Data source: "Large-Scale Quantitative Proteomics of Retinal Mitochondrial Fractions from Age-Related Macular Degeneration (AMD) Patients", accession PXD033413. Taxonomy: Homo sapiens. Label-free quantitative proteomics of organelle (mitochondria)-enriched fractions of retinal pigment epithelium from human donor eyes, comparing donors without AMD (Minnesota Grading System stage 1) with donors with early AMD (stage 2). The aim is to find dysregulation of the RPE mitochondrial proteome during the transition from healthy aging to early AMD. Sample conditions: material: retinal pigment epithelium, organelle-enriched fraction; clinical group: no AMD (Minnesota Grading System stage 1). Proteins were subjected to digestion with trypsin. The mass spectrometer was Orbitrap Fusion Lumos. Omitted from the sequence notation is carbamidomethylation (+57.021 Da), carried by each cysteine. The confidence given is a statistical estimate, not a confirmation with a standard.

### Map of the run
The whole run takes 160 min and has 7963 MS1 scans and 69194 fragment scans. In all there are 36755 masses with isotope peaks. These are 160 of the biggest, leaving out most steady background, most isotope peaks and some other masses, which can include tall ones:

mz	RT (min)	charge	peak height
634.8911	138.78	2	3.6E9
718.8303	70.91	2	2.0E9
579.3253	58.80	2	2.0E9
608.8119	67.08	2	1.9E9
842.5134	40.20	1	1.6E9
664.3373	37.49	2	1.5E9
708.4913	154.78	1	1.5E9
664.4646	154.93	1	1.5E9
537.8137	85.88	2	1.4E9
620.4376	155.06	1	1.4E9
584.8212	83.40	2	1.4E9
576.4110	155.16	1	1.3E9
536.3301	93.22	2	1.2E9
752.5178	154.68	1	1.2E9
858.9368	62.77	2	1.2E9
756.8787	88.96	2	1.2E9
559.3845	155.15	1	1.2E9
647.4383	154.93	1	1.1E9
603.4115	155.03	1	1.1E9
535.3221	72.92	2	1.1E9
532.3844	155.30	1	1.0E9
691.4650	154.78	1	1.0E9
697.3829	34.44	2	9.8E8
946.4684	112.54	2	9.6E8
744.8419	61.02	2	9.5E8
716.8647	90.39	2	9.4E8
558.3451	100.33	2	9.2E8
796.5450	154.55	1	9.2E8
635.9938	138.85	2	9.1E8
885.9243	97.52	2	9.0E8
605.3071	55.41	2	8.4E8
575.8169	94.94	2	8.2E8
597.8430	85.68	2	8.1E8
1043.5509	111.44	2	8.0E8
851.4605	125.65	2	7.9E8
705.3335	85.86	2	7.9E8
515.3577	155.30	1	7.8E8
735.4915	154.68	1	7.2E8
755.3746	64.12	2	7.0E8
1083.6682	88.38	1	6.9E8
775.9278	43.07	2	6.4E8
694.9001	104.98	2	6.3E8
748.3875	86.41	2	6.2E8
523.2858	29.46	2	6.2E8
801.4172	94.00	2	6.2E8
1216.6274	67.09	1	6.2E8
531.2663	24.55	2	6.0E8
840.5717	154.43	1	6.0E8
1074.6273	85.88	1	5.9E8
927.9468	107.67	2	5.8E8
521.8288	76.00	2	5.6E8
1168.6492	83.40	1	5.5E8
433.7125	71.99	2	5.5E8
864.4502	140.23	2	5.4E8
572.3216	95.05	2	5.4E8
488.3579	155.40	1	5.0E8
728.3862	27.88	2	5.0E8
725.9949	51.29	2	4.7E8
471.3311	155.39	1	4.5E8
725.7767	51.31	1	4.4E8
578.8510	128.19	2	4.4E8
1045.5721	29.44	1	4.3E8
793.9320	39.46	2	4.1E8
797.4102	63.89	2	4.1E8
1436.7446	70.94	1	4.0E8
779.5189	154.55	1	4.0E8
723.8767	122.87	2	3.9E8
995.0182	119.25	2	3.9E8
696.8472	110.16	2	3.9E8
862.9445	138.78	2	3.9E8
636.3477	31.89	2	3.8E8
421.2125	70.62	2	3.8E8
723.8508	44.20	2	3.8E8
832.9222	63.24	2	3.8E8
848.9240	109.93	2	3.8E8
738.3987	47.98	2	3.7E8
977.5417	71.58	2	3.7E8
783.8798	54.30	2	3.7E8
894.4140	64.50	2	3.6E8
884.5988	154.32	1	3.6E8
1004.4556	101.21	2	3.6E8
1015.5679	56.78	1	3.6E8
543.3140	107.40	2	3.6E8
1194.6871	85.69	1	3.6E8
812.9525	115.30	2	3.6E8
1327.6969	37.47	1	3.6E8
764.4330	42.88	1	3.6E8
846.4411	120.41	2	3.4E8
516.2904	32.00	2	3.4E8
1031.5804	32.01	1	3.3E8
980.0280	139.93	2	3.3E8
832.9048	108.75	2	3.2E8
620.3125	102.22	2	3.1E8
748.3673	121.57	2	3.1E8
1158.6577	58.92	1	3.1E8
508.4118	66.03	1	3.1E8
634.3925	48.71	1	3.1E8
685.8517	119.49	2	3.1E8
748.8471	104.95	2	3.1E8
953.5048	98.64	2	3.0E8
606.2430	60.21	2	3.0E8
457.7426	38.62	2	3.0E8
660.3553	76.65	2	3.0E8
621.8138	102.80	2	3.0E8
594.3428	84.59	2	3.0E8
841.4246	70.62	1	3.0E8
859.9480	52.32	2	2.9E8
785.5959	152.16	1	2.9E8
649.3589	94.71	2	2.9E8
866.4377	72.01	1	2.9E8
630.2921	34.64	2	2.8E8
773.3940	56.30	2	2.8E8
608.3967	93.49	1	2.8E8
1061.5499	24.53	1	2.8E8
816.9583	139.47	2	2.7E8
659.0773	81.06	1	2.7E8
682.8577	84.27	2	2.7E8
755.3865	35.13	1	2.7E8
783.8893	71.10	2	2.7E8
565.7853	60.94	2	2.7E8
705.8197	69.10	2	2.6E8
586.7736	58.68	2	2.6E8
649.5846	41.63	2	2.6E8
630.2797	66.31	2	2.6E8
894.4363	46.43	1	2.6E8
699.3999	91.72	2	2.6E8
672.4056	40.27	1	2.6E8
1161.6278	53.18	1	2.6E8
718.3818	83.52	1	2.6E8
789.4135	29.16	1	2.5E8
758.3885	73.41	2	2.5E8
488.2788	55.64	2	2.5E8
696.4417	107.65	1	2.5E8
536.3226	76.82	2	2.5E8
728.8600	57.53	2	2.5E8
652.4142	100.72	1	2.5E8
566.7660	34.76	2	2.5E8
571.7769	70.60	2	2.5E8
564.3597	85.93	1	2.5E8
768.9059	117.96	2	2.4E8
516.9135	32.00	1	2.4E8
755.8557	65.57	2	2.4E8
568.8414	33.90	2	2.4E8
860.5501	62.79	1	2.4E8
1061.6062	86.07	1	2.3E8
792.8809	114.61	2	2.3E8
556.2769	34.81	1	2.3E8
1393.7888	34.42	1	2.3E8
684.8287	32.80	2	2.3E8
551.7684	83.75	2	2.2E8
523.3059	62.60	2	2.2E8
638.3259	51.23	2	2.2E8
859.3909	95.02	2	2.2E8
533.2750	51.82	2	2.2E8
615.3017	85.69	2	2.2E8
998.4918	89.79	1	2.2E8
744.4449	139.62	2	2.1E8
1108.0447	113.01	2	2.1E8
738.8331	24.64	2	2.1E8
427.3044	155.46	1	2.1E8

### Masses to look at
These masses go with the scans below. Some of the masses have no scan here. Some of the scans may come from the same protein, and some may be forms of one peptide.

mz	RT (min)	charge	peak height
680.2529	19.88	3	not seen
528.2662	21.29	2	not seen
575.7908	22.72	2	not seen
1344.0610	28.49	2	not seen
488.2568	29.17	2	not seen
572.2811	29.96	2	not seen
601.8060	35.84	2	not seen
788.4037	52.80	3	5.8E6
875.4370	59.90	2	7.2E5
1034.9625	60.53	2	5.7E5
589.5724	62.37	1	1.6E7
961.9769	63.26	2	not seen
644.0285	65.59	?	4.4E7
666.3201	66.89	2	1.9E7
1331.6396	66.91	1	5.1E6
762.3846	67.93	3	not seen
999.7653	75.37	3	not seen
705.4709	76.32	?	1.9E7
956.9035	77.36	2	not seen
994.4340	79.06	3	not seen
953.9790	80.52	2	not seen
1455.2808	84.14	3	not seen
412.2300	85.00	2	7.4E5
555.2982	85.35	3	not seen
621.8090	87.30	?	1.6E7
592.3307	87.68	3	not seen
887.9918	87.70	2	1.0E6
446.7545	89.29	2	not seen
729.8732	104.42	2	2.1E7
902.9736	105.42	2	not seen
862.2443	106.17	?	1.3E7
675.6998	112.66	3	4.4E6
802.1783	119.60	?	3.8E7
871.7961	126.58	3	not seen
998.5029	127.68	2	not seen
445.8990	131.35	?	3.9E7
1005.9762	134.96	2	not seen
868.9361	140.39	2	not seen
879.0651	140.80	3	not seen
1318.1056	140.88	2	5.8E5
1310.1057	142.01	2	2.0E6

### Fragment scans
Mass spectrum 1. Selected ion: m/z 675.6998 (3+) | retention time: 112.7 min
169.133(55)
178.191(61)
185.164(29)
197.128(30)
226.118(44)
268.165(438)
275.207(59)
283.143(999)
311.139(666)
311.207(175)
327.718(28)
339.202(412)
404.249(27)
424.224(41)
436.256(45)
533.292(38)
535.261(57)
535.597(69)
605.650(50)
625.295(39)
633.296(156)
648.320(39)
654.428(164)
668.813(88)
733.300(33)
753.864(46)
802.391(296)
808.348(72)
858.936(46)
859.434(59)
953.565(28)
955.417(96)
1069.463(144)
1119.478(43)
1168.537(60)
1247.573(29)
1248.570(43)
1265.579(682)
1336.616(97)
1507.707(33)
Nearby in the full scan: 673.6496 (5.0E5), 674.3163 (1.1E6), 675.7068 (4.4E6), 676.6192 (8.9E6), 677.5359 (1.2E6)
Annotation: -
Ranking: no reliable match

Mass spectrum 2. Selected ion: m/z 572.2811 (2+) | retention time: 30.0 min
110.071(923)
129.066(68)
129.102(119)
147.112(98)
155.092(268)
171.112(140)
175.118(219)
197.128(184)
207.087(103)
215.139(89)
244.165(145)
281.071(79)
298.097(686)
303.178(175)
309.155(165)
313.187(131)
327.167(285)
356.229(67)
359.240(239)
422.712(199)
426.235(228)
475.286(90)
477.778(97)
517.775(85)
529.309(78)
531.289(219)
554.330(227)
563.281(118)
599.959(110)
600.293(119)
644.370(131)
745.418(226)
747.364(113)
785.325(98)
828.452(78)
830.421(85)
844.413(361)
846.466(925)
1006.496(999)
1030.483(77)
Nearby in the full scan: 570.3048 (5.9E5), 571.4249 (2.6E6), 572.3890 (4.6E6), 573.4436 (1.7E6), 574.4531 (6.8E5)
Annotation: y1 +R (175.118), y3 +AL (359.240), y5 +GD (531.289), y6 +L (644.370), y7 +T (745.418), y8 +T (846.466), y9 +C (1006.496), b2 +HC (298.097), b7 (785.325), y8-H2O (828.452), p-H2O 2+ (563.281), internal LG (171.112), internal TL-H2O (197.128), internal TL (215.139), imm. H (110.071)
Ranking:
* HCTTLGDALR, 99%

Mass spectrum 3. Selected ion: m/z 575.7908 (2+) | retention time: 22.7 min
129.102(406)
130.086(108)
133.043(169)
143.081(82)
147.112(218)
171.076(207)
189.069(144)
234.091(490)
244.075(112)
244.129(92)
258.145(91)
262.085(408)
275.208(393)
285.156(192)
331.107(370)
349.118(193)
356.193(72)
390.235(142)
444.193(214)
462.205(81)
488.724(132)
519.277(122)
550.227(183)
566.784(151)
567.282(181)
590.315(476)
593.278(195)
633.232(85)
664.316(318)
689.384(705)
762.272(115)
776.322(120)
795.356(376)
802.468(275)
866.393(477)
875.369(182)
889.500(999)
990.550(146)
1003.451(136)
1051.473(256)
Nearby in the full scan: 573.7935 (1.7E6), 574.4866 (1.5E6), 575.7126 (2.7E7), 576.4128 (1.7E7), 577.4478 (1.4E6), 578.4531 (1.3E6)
Annotation: y1 +K (147.112), y2 +K (275.208), y3 +D (390.235), y4 +E (519.277), y5 +A (590.315), y6 +V (689.384), y7 +I (802.468), y8 +S (889.500), y9 +T (990.550), b2 +CT (262.085), b3 +S (349.118), b4 +I (462.205), y1-H2O (129.102), y1-NH3 (130.086), b2-H2O (244.075), b3-H2O (331.107), b4-H2O (444.193), a1 (133.043), a2 (234.091), p-H2O 2+ (566.784), p-NH3 2+ (567.282), internal DK (244.129)
Ranking:
* CTSIVAEDKK, 99%

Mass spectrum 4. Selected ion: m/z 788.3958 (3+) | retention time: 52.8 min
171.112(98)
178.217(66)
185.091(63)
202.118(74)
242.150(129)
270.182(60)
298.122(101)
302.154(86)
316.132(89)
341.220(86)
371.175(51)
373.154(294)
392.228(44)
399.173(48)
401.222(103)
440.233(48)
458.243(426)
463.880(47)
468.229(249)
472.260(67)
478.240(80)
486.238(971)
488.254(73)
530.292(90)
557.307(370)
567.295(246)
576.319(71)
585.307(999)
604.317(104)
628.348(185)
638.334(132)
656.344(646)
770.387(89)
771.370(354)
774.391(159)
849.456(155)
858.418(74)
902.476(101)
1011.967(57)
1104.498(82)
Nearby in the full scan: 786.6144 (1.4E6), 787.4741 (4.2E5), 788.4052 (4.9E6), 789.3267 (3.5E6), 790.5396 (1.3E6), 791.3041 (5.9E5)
Annotation: y6 (774.391), y7 +K (902.476), b2 +GL (171.112), b3 +A (242.150), b4 +V (341.220)
Ranking:
* GLAVSDNGPCLGYRKPNQPYR isolated at M+1, 80%

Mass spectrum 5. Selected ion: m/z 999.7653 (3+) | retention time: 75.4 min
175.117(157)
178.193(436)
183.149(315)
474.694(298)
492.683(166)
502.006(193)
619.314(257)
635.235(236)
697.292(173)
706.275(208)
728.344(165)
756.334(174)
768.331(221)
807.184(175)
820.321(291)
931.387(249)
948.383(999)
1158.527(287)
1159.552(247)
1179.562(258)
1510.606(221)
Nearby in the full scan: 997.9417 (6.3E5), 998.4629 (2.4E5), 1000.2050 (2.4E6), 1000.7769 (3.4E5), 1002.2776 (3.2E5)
Annotation: y5 (697.292), y6 +A (768.331), y7 +Y (931.387), y11 (1510.606), b5 (635.235), b6 +A (706.275), b7 +N (820.321), b8 +Q (948.383), b8 2+ (474.694), b10 +PL (1158.527)
Ranking:
* RSM[+15.9949]DEANQPLLTDQYQCYAEEYEK, 90%

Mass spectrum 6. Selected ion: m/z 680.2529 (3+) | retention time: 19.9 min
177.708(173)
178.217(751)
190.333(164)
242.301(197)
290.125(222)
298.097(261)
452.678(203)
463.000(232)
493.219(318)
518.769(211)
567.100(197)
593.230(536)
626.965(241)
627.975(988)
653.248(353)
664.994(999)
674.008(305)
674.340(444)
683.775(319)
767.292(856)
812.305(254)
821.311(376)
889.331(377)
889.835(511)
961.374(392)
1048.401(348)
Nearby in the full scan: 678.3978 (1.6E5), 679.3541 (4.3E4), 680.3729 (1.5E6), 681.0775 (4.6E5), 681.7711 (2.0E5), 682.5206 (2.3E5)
Annotation: y4 (493.219), y5 +C (653.248), y6 +N (767.292), y7 2+ +H (452.678), y8 +G (961.374), y9 +S (1048.401), y12 2+ +GNF (683.775), y15 2+ +HCN (889.331), y15 3+ (593.230), y14-NH3 2+ (812.305), y15 2+ iso1 (889.835)
Ranking:
* TCHCNGNFSGHNCGTCR, 99%

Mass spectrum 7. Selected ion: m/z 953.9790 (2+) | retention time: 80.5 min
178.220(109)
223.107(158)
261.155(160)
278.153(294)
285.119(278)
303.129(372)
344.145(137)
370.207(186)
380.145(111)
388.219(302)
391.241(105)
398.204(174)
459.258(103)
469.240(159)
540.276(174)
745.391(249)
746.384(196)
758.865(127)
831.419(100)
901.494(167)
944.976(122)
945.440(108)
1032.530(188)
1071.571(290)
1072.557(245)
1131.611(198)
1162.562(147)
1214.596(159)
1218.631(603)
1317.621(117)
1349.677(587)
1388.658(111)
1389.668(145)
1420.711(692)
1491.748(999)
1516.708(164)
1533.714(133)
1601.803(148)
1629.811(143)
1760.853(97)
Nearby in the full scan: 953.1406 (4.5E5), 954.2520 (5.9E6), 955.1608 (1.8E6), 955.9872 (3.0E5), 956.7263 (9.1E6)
Annotation: y2 +MK (278.153), y3 +I (391.241), y6 +PEQ (745.391), y7 +R (901.494), y8 +M (1032.530), y9 +V (1131.611), y10 +S (1218.631), y11 +M (1349.677), y12 +A (1420.711), y13 +A (1491.748), y13 2+ (746.384), y15 2+ +GI (831.419), b4 (303.129), b12 (1162.562), b14 +PE (1388.658), b15 +Q (1516.708), b15 2+ (758.865), b16 +I (1629.811), b17 +M (1760.853), b4-H2O (285.119), b5-H2O (398.204), b6-H2O (469.240), b7-H2O (540.276), a16 (1601.803), p-H2O 2+ (944.976), b14 iso1 (1389.668)
Ranking:
* SGTGIAAMSVMRPEQIMK, 99%

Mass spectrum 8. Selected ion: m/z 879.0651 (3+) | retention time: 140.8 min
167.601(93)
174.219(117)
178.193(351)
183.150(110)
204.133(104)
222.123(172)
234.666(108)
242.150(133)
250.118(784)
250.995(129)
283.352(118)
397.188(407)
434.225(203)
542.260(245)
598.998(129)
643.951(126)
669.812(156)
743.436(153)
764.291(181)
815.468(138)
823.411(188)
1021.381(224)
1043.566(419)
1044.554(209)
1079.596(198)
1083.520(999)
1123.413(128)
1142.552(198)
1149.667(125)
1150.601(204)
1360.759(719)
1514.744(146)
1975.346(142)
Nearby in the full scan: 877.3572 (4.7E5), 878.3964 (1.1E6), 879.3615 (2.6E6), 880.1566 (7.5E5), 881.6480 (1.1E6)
Annotation: y2 +GK (204.133), y7 (823.411), y9 +PY (1083.520), y9 2+ (542.260), b6 (764.291), b8 +QE (1021.381)
Ranking:
* DMQEM[+15.9949]LQEPSFSLPYWNFATGK, 35%
* DM[+15.9949]QEMLQEPSFSLPYWNFATGK, 20%
These differ only in where the modification sits.

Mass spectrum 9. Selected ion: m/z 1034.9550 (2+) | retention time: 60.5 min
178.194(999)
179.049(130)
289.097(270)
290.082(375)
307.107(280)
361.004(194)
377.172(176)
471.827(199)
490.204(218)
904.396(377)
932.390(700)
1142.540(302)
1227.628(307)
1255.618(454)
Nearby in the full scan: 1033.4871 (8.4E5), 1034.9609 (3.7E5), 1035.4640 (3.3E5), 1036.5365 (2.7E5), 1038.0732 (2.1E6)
Annotation: y1 +C (179.049), y2 +Q (307.107), b4 (490.204), b8 (932.390), b10 +PL (1142.540), b11 +L (1255.618), y2-H2O (289.097), y2-NH3 (290.082), a8 (904.396)
Ranking:
* RSMDEANQPLLTDQYQC, 90%

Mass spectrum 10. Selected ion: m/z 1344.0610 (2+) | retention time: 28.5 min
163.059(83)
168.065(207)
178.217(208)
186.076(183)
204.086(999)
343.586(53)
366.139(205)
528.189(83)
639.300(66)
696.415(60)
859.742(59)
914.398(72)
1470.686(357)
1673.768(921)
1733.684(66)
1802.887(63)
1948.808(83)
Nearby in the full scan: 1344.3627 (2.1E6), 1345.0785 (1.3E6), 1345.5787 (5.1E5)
Annotation: -
Ranking: no peptide assigned

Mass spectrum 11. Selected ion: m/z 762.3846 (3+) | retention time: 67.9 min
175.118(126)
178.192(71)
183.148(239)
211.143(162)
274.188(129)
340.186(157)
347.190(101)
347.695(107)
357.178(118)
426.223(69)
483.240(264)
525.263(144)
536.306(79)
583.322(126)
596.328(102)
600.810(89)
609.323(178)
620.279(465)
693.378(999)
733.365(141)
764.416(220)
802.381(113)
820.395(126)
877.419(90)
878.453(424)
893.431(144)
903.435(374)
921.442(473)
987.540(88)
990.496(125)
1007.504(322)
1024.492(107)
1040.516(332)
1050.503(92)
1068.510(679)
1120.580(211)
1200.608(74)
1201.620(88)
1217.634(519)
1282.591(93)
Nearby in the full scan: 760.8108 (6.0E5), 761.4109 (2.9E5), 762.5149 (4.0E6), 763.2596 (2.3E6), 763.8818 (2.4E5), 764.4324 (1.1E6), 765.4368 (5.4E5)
Annotation: y1 +R (175.118), y3 +HN (426.223), y4 +G (483.240), y5 +I (596.328), y6 +P (693.378), y6 2+ (347.190), y7 +A (764.416), y8 +N (878.453), y9 +E (1007.504), y10 +L (1120.580), y11 +P (1217.634), y11 2+ (609.323), b5 (620.279), b6 +I (733.365), b7 +S (820.395), b8 +T (921.442), b9 +F (1068.510), y11-NH3 (1200.608), y11-NH3 2+ (600.810), b7-H2O (802.381), b8-H2O (903.435), b9-H2O (1050.503), b16-NH3 2+ (893.431), b18-NH3 2+ (990.496), a9 (1040.516), internal PL-CO (183.148), internal PL (211.143), internal PLE (340.186), internal LEN (357.178), internal PLENA (525.263), y11-NH3 iso1 (1201.620)
Ranking:
* RYNADISTFPLENAPIGHNR, 99%

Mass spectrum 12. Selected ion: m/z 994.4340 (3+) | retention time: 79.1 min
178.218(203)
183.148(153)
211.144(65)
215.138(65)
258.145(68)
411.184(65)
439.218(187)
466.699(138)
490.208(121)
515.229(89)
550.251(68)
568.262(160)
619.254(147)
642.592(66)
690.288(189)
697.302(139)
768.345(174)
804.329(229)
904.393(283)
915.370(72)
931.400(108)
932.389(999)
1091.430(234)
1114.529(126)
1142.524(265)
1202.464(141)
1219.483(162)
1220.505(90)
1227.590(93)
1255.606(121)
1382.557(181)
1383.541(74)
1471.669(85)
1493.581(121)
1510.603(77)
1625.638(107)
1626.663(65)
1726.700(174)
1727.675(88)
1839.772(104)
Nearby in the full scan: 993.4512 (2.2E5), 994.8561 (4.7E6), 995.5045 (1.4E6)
Against scan 5, the neutral mass is about 15.99 Da lighter. The peaks in common include scan 5's y5, y6, y7 and y11. Moved by the same mass, divided by the ion's charge: scan 5's b5 to 619.254, b6 to 690.288, b7 to 804.329, b8 to 932.389, b8 2+ to 466.699.
Annotation: y3 +YEK (439.218), y4 +E (568.262), y5 +E (697.302), y6 +A (768.345), y7 +Y (931.400), y8 +C (1091.430), y9 +Q (1219.483), y10 +Y (1382.557), y11 +Q (1510.603), y12 +D (1625.638), y13 +T (1726.700), y14 +L (1839.772), b4 (490.208), b5 +E (619.254), b6 +A (690.288), b7 +N (804.329), b8 +Q (932.389), b8 2+ (466.699), b9 2+ +P (515.229), b10 +L (1142.524), b11 +L (1255.606), b13 +TD (1471.669), y2-H2O (258.145), y4-H2O (550.251), y9-NH3 (1202.464), y11-NH3 (1493.581), b8-NH3 (915.370), a8 (904.393), a10 (1114.529), internal PL-CO (183.148), internal PL (211.144), internal LT (215.138)
Ranking:
* RSMDEANQPLLTDQYQCYAEEYEK, 99%

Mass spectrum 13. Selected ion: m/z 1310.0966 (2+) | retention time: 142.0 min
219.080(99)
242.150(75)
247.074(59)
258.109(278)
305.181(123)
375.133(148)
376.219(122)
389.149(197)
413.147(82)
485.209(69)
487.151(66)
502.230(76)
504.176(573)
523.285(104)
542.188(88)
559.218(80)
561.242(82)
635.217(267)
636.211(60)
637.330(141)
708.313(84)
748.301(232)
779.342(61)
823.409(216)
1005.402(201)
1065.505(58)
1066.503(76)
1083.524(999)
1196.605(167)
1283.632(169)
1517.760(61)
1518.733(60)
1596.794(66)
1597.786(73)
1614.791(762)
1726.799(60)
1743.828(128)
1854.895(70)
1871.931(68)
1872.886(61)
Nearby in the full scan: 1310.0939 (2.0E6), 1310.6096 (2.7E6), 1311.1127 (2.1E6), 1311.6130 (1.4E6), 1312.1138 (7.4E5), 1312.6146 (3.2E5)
Annotation: y3 +TGK (305.181), y4 +A (376.219), y5 +F (523.285), y6 +N (637.330), y7 +W (823.409), y9 +PY (1083.524), y10 +L (1196.605), y11 +S (1283.632), y14 +PSF (1614.791), y15 +E (1743.828), b2 +DM (247.074), b3 +Q (375.133), b4 +E (504.176), b5 +M (635.217), b6 +L (748.301), b8 +QE (1005.402), y9-H2O (1065.505), y9-NH3 (1066.503), y14-H2O (1596.794), y15-NH3 (1726.799), b4-NH3 (487.151), a2 (219.080), internal LQ (242.150), internal QE (258.109), internal MQE (389.149), internal QEML (502.230), internal PYWN (561.242), internal PYWNF (708.313), y14-H2O iso1 (1597.786)
Ranking:
* DMQEMLQEPSFSLPYWNFATGK, 99%

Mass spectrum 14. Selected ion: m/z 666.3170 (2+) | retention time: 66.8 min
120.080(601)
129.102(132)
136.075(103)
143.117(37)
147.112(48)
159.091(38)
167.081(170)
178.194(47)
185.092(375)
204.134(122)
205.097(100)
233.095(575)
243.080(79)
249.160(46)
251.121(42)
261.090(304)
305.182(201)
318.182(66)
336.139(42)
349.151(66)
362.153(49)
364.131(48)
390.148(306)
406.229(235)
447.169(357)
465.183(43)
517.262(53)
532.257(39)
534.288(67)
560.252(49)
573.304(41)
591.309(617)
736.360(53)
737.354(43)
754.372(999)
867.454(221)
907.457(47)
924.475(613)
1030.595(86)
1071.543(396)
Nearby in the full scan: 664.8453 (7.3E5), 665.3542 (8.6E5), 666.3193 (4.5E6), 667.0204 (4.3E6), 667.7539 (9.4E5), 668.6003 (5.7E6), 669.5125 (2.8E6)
Annotation: y1 +K (147.112), y2 +G (204.134), y3 +T (305.182), y4 +T (406.229), y5 +Q (534.288), y6 +G (591.309), y7 +Y (754.372), y8 +L (867.454), y9 +G (924.475), y10 +F (1071.543), b2 +EM (261.090), b4 +FG (465.183), y1-H2O (129.102), y5-NH3 (517.262), y6-H2O (573.304), y7-H2O (736.360), y9-NH3 (907.457), b2-H2O (243.080), b3-H2O (390.148), b4-H2O (447.169), b5-H2O (560.252), a2 (233.095), internal FG (205.097), internal FGL (318.182), internal MFG (336.139), internal YGQ (349.151), imm. F (120.080), imm. Y (136.075)
Ranking:
* EMFGLYGQTTGK, 99%

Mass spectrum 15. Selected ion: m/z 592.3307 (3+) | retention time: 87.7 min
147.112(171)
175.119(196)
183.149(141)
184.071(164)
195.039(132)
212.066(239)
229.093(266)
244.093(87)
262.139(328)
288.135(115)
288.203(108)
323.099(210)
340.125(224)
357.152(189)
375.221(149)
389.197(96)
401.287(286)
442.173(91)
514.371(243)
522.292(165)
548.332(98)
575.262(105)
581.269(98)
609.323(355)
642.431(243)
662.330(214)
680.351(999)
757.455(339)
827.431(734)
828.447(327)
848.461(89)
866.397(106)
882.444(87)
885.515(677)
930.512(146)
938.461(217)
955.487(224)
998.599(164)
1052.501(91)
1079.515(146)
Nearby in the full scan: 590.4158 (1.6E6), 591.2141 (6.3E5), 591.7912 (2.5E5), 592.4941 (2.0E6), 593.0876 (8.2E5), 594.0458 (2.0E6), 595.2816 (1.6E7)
Annotation: y1 +R (175.119), y2 +L (288.203), y3 +L (401.287), y4 +I (514.371), y5 +Q (642.431), y6 +D (757.455), y8 +GA (885.515), y9 +L (998.599), y10 2+ +P (548.332), b6 (581.269), b8 2+ +VP (389.197), b7-H2O (662.330), internal GAD (244.093)
Ranking:
* LDGHGTVPLGADQILLR, 99%

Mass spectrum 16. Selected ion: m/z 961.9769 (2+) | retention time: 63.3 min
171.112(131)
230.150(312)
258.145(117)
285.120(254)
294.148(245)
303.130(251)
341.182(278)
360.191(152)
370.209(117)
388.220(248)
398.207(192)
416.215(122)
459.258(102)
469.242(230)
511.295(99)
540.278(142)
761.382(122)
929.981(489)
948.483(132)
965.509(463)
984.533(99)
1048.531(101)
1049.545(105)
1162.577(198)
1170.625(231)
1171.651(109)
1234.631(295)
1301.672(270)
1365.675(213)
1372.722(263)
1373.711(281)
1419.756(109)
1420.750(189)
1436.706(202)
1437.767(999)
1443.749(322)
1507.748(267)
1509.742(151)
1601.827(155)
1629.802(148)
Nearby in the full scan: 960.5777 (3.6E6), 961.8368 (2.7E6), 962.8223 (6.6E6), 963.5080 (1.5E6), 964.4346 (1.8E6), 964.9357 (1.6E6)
Against scan 7, this peptide measures about 16.00 Da heavier. Recurring here: that scan's b4, b12 and b16. Moved by the same mass: scan 7's y2 to 294.148, y6 to 761.382, y8 to 1048.531, y10 to 1234.631, y11 to 1365.675.
Annotation: y2 +M[+15.9949]K (294.148), y6 (761.382), y8 +MR (1048.531), y10 +SV (1234.631), y11 +M (1365.675), y12 +A (1436.706), y13 +A (1507.748), b4 (303.130), b5 +I (416.215), b12 (1162.577), b16 (1629.802), y2-CH4SO (230.150), y8-CH4SO (984.533), y10-CH4SO (1170.625), y11-CH4SO (1301.672), y13-CH4SO (1443.749), b4-H2O (285.120), b5-H2O (398.207), b6-H2O (469.242), b7-H2O (540.278), a5 (388.220), a16 (1601.827), p-CH4SO 2+ (929.981)
Ranking:
* SGTGIAAMSVMRPEQIM[+15.9949]K, 90%

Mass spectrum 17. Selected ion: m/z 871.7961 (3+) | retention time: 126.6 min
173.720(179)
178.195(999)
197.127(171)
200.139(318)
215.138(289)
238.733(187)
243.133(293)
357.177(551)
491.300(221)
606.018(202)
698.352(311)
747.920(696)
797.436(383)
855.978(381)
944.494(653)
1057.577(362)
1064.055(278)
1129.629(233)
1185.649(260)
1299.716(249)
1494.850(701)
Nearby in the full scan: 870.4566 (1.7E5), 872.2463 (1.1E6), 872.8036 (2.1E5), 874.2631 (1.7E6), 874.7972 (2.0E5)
Annotation: y6 (698.352), y7 +V (797.436), y8 +F (944.494), y9 +I (1057.577), y10 +Q (1185.649), y13 +PVL (1494.850), y13 2+ (747.920), b2 +IE (243.133), b3 +N (357.177), y18-NH3 2+ (1064.055), a2 (215.138), internal PV (197.127)
Ranking:
* IENIYN[+0.9840]RSQPVLQIFVHGESLR, 60%
* IENIYNRSQ[+0.9840]PVLQIFVHGESLR, 25%

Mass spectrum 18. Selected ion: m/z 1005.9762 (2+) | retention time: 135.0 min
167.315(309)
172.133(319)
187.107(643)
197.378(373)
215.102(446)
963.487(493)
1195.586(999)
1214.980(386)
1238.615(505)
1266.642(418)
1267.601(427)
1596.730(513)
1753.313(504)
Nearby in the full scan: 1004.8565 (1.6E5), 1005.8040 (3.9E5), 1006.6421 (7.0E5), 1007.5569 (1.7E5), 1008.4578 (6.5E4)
Annotation: y8 (963.487), y10 +TM (1195.586), y11 +A (1266.642), y14 +SNE (1596.730), b2 +DV (215.102), a2 (187.107)
Ranking:
* DVLSSNEATMQSMESLLR, 90%

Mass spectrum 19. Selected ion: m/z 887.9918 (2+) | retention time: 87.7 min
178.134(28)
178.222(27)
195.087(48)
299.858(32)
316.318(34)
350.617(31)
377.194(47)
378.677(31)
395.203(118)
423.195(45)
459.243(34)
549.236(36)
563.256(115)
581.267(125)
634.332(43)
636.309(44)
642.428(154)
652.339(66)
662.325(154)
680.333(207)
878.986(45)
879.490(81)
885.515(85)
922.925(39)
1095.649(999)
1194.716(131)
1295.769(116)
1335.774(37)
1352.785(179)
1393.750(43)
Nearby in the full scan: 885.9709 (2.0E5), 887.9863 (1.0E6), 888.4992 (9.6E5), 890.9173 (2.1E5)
The same neutral mass as scan 15, in a different charge state and at about the same time. The peaks in common include that scan's b6, y5 and y8.
Annotation: y5 (642.428), y8 +GAD (885.515), y10 +PL (1095.649), y11 +V (1194.716), y12 +T (1295.769), y13 +G (1352.785), b4 (423.195), b6 +GT (581.267), b7 +V (680.333), b6-H2O (563.256), b7-H2O (662.325), a4 (395.203), a7 (652.339), p-H2O 2+ (878.986), internal GH (195.087), p-H2O 2+ iso1 (879.490)
Ranking:
* LDGHGTVPLGADQILLR, 90%

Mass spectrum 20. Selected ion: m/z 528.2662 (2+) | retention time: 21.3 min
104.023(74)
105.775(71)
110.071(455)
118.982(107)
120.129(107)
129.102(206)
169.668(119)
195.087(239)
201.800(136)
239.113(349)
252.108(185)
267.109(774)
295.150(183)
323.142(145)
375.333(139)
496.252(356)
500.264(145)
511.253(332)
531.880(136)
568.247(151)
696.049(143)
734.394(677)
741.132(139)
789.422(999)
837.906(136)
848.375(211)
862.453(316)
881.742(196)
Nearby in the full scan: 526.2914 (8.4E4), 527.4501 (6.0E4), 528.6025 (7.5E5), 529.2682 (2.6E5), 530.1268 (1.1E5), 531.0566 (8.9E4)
Annotation: y4 (496.252), y7 +PPV (789.422), b2 +HE (267.109), y1-H2O (129.102), a2 (239.113), imm. H (110.071)
Ranking:
* HEPPVPHDK, 90%

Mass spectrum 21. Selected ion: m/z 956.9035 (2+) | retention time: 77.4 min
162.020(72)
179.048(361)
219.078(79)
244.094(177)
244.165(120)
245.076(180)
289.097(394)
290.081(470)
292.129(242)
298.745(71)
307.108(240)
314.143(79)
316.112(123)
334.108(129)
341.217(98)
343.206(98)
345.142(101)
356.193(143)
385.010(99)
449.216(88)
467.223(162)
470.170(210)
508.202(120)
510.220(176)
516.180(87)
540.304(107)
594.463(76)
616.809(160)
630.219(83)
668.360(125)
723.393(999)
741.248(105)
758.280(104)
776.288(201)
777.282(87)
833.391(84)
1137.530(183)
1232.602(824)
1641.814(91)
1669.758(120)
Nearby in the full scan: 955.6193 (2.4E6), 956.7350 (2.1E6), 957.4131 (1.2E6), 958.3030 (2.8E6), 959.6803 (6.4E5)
Compared with scan 9, this peptide measures about 156.10 Da lighter. The peaks in common include scan 9's y1 and y2. Moved by the same mass: scan 9's b4 to 334.108 (b3 here), b8 to 776.288 (b7 here).
Annotation: y1 +C (179.048), y2 +Q (307.108), y3 +Y (470.170), y9 (1137.530), b2 +SM (219.078), b3 +D (334.108), b7 (776.288), y2-H2O (289.097), y2-NH3 (290.081), b5-H2O (516.180), b6-H2O (630.219), b7-H2O (758.280), internal DEA (316.112), internal TDQ (345.142), internal TDQY (508.202), internal PLLTD (540.304), internal PLLTDQ (668.360)
Ranking:
* SMDEANQPLLTDQYQC, 90%

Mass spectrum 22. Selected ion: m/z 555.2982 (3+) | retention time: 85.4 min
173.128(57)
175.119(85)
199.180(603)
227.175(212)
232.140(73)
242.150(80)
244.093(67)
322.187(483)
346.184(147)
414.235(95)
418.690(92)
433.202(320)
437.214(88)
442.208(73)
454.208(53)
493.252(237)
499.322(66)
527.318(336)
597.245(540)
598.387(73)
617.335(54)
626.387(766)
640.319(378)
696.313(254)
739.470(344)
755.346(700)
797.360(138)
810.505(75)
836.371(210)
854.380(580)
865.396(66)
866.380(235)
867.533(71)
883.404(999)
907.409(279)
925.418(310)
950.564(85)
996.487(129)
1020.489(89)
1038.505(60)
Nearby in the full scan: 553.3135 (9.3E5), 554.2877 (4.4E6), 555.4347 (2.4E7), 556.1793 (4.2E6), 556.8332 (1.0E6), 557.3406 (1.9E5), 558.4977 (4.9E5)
Annotation: y1 +R (175.119), y2 +F (322.187), y3 +D (437.214), y4 +C (597.245), y5 +V (696.313), y6 +T (797.360), y7 +G (854.380), y8 +A (925.418), y9 +L (1038.505), b4 (414.235), b5 +I (527.318), b6 +V (626.387), b7 +L (739.470), b8 +A (810.505), b9 +G (867.533), y7-H2O (836.371), y7-H2O 2+ (418.690), y8-H2O (907.409), y8-H2O 2+ (454.208), y9-H2O (1020.489), b10-H2O (950.564), a5 (499.322), internal LAG (242.150)
Ranking:
* KADVIVLAGTVCDFR, 99%

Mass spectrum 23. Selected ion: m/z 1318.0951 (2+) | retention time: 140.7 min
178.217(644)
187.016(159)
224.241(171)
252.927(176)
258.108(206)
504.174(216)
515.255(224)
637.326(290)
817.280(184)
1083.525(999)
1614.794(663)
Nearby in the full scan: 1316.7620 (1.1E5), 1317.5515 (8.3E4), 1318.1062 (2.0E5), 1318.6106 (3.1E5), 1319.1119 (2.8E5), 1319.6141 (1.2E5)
Relative to scan 13, this peptide measures about 16.00 Da heavier. Shared peaks include scan 13's b4, y6, y9 and y14.
Annotation: y6 (637.326), y9 +PYW (1083.525), y14 (1614.794), b4 (504.174), internal QE (258.108)
Ranking:
* DMQEM[+15.9949]LQEPSFSLPYWNFATGK, 55%

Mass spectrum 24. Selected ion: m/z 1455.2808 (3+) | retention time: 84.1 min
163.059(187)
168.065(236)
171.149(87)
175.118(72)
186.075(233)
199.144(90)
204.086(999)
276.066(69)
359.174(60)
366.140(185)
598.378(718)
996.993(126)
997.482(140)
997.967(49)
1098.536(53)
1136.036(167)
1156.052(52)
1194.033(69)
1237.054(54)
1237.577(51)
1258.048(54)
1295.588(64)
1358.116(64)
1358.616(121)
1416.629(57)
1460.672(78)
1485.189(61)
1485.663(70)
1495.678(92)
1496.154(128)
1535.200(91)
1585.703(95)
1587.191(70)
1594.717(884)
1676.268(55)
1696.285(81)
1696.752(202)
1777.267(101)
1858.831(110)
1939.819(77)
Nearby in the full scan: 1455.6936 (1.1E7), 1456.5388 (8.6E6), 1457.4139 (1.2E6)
Annotation: -
Ranking: unidentified

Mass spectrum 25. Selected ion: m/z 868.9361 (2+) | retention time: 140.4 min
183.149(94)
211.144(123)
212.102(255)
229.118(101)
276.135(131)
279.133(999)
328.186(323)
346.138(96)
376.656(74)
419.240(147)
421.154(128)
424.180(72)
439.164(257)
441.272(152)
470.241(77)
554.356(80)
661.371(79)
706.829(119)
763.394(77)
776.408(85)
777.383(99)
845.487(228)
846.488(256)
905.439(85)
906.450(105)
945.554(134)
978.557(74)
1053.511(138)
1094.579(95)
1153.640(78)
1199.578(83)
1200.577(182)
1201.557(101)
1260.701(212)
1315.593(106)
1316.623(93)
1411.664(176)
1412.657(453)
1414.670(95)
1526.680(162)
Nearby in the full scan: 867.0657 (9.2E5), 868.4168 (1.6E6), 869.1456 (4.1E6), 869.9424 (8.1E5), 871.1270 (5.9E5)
Annotation: y2 +PY (279.133), y3 +C (439.164), b2 +LD (229.118), b3 +V (328.186), b4 +L (441.272), b5 +I (554.356), y3-H2O (421.154)
Ranking:
* LDVLINNAGIFQCPY, 90%

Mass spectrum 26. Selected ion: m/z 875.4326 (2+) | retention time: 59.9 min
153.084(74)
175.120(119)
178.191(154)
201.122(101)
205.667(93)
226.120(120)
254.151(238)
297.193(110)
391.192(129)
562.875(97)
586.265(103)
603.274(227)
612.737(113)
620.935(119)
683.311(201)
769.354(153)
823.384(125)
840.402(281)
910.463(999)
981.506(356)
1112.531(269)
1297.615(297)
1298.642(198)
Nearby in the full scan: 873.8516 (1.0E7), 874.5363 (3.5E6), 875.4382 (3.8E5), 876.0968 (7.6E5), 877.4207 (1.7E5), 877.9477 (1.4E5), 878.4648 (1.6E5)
Annotation: y1 +R (175.120), y3 +SE (391.192), y5 +PD (603.274), y8 +PPL (910.463), y9 +A (981.506), y10 +M (1112.531), y12 +GQ (1297.615), b3 +APG (226.120), b8 (769.354), b9 +A (840.402), b9-NH3 (823.384), internal PGV (254.151)
Ranking:
* APGVQGQMAPPLPDSER, 99%

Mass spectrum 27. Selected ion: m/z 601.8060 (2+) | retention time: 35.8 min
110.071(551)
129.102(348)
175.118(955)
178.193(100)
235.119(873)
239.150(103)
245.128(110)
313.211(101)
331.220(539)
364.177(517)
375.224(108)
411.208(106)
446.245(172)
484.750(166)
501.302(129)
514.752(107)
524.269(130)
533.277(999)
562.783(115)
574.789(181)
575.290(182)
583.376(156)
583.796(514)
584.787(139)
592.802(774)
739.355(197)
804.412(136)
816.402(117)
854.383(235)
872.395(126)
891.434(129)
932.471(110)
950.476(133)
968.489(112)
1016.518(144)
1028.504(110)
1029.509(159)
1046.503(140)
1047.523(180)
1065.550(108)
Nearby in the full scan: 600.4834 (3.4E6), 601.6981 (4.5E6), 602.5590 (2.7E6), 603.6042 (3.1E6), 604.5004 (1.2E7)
Annotation: y1 +R (175.118), y2 +R (331.220), y3 +D (446.245), y7 (968.489), y7 2+ (484.750), y8 +P (1065.550), y8 2+ (533.277), b2 +HP (235.119), b7 (872.395), b8 +R (1028.504), b8 2+ (514.752), y2-H2O (313.211), y6-NH3 (804.412), y7-H2O (950.476), y8-H2O (1047.523), y8-H2O 2+ (524.269), b3-H2O (364.177), b6-H2O (739.355), b7-H2O (854.383), p-H2O 2+ (592.802), internal PF (245.128), imm. H (110.071)
Ranking:
* HPFFLDDRR, 99%

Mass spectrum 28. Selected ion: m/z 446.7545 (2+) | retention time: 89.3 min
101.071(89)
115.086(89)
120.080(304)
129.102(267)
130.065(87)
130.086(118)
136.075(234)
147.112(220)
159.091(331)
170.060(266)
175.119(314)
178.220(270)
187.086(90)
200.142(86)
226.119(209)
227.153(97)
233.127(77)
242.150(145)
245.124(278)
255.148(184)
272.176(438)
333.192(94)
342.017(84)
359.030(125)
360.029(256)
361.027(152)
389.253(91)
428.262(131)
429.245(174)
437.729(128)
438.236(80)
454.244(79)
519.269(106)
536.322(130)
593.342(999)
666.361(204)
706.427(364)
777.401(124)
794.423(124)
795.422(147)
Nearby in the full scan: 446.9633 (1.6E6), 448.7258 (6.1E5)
Annotation: y1 +R (175.119), y3 +LT (389.253), y4 +F (536.322), y5 +G (593.342), y6 +I (706.427), a2 (272.176), imm. F (120.080), imm. W (159.091)
Ranking:
* WIGFLTR, 99%

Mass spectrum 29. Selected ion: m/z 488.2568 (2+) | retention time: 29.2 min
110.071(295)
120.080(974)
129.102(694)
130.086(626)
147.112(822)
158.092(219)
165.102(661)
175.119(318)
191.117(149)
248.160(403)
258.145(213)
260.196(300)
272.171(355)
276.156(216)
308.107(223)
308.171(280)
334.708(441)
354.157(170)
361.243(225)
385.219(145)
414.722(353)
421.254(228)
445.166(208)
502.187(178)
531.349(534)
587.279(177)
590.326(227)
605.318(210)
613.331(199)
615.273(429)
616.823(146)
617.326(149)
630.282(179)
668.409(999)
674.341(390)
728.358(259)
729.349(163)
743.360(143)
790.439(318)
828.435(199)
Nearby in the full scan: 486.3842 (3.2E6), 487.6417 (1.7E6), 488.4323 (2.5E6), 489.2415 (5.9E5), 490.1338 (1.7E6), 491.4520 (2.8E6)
Annotation: y1 +K (147.112), y2 +T (248.160), y3 +L (361.243), y5 +GI (531.349), y6 +H (668.409), y6 2+ (334.708), y7 +C (828.435), y7 2+ (414.722), b2 +FC (308.107), b3 +H (445.166), b4 +G (502.187), b5 +I (615.273), b6 +L (728.358), y1-H2O (129.102), y1-NH3 (130.086), a5 (587.279), internal HGI (308.171), internal HGIL (421.254), imm. H (110.071), imm. F (120.080)
Ranking:
* FCHGILTK, 99%

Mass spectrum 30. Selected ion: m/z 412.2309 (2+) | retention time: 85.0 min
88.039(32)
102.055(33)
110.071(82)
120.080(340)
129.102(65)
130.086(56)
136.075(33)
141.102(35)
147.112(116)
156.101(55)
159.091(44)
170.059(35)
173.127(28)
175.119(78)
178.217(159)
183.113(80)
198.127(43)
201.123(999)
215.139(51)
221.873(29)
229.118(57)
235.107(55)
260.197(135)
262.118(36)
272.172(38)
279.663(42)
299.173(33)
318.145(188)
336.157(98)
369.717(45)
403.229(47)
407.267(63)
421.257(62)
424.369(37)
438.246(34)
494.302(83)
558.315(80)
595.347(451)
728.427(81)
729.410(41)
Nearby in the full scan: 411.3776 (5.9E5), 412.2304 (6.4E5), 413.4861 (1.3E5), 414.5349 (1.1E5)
Annotation: y1 +K (147.112), y2 +L (260.197), y3 +F (407.267), y4 +S (494.302), y5 +T (595.347), b2 +DI (229.118), y1-H2O (129.102), y1-NH3 (130.086), a1 (88.039), a2 (201.123), p-H2O 2+ (403.229), internal IT (215.139), internal SF (235.107), internal TSF-H2O (318.145), internal TSF (336.157), imm. F (120.080)
Ranking:
* DITSFLK, 98%

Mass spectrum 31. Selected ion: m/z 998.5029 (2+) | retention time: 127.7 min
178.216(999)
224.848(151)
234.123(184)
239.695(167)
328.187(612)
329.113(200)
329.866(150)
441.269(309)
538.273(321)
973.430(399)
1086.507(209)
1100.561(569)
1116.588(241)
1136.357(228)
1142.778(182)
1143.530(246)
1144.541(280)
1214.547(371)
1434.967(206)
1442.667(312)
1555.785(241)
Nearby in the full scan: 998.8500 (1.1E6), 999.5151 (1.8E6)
Relative to scan 25, this peptide measures about 259.13 Da heavier. The peaks in common include scan 25's b3 and b4. Shifted by that mass: scan 25's y2 to 538.273 (y4 here).
Annotation: y4 (538.273), y7 +FQC (973.430), y8 +I (1086.507), y9 +G (1143.530), y10 +A (1214.547), y12 +NN (1442.667), b3 +LDV (328.187), b4 +L (441.269), b14 (1555.785), y9 iso1 (1144.541)
Ranking:
* LDVLINNAGIFQCPYMK, 99%

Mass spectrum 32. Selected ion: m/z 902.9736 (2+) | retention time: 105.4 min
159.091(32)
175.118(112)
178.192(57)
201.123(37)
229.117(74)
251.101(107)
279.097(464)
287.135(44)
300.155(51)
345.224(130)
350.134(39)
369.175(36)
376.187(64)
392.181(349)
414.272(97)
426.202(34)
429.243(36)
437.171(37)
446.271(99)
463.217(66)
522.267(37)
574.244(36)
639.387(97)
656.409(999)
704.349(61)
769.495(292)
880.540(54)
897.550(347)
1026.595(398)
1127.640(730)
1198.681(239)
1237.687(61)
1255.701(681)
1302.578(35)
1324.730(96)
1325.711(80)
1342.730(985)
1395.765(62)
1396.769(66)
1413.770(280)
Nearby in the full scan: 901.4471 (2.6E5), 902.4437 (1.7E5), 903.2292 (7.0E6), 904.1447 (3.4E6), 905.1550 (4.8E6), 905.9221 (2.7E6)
Annotation: y1 +R (175.118), y3 +GL (345.224), y4 +T (446.271), y6 +PL (656.409), y7 +L (769.495), y8 +Q (897.550), y9 +E (1026.595), y10 +T (1127.640), y11 +A (1198.681), y12 +G (1255.701), y13 +S (1342.730), y14 +A (1413.770), b2 +YD (279.097), b3 +L (392.181), b4 +A (463.217), y4-NH3 (429.243), y6-NH3 (639.387), y12-H2O (1237.687), y13-H2O (1324.730), y13-NH3 (1325.711), y14-H2O (1395.765), a2 (251.101), internal DL-CO (201.123), internal DL (229.117), internal ASGA (287.135), internal DLA (300.155), y14-H2O iso1 (1396.769)
Ranking:
* YDLASGATEQLPLTGLR, 99%

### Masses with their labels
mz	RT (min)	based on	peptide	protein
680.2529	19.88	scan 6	TCHCNGNFSGHNCGTCR	TYRP1
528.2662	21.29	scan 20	HEPPVPHDK	SLC38A10
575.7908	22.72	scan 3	CTSIVAEDKK	ASAH1
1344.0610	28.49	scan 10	unassigned	-
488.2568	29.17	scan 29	FCHGILTK	GLG1
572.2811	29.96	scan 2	HCTTLGDALR	ATP8A1
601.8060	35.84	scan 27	HPFFLDDRR	ASAH1
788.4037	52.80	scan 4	GLAVSDNGPCLGYRKPNQPYR isolated at M+1 (uncertain)	ACSL5, if the peptide is right
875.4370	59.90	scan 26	APGVQGQMAPPLPDSER	SLC38A10
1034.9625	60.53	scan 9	RSMDEANQPLLTDQYQC	TYRP1
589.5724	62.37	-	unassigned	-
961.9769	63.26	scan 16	SGTGIAAMSVMRPEQIM[+15.9949]K	ATP6V0C
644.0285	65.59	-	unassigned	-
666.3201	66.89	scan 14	EMFGLYGQTTGK	SAR1B
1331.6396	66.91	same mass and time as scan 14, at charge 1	EMFGLYGQTTGK	SAR1B
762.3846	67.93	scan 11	RYNADISTFPLENAPIGHNR	TYRP1
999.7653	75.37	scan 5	RSM[+15.9949]DEANQPLLTDQYQCYAEEYEK	TYRP1
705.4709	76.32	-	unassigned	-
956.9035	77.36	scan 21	SMDEANQPLLTDQYQC	TYRP1
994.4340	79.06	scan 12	RSMDEANQPLLTDQYQCYAEEYEK	TYRP1
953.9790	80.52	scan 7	SGTGIAAMSVMRPEQIMK	ATP6V0C
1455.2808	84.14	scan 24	unassigned	-
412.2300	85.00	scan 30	DITSFLK	CYP2U1
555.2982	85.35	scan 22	KADVIVLAGTVCDFR	ILVBL
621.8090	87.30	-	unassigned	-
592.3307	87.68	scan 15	LDGHGTVPLGADQILLR	ATP8A1
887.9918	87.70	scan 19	LDGHGTVPLGADQILLR	ATP8A1
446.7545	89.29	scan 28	WIGFLTR	ASAH1
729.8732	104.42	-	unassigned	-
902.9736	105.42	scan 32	YDLASGATEQLPLTGLR	SORL1
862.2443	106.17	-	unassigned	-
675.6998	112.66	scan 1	unassigned	-
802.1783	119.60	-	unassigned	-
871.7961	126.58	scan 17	IENIYN[+0.9840]RSQPVLQIFVHGESLR (uncertain)	ACSL5
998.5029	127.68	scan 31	LDVLINNAGIFQCPYMK	RDH14
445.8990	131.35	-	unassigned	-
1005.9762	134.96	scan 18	DVLSSNEATMQSMESLLR	PDE4DIP
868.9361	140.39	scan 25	LDVLINNAGIFQCPY	RDH14
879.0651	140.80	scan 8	DMQEM[+15.9949]LQEPSFSLPYWNFATGK (only a guess)	TYRP1, if the peptide is right
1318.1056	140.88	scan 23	DMQEM[+15.9949]LQEPSFSLPYWNFATGK (uncertain)	TYRP1, if the peptide is right
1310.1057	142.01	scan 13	DMQEMLQEPSFSLPYWNFATGK	TYRP1

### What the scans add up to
- Scans 2, 15 and 19: 2 peptides of Phospholipid-transporting ATPase IA (ATP8A1, Q9Y2Q0). These scans cover residues 237-253 and 726-735 of its 1164 residues.
- Scans 3, 27 and 28: 3 peptides of Acid ceramidase (ASAH1, Q13510). These scans cover residues 143-152, 248-254 and 326-334 of its 395 residues.
- Scans 5, 6, 9, 11, 12, 13 and 21: 6 peptides of 5,6-dihydroxyindole-2-carboxylic acid oxidase (TYRP1, P17643). These scans cover residues 98-114, 234-255, 417-436 and 505-528 of its 537 residues. Scans 8 and 23 may belong here too.
- Scans 20 and 26: 2 peptides of Solute carrier family 38 member 10 (SLC38A10, Q9HBR0). These scans cover residues 497-505 and 531-547 of its 1119 residues.
- Scans 25 and 31: 2 peptides of Retinol dehydrogenase 14 (RDH14, Q9HBH5). These scans cover residues 136-152 of its 336 residues.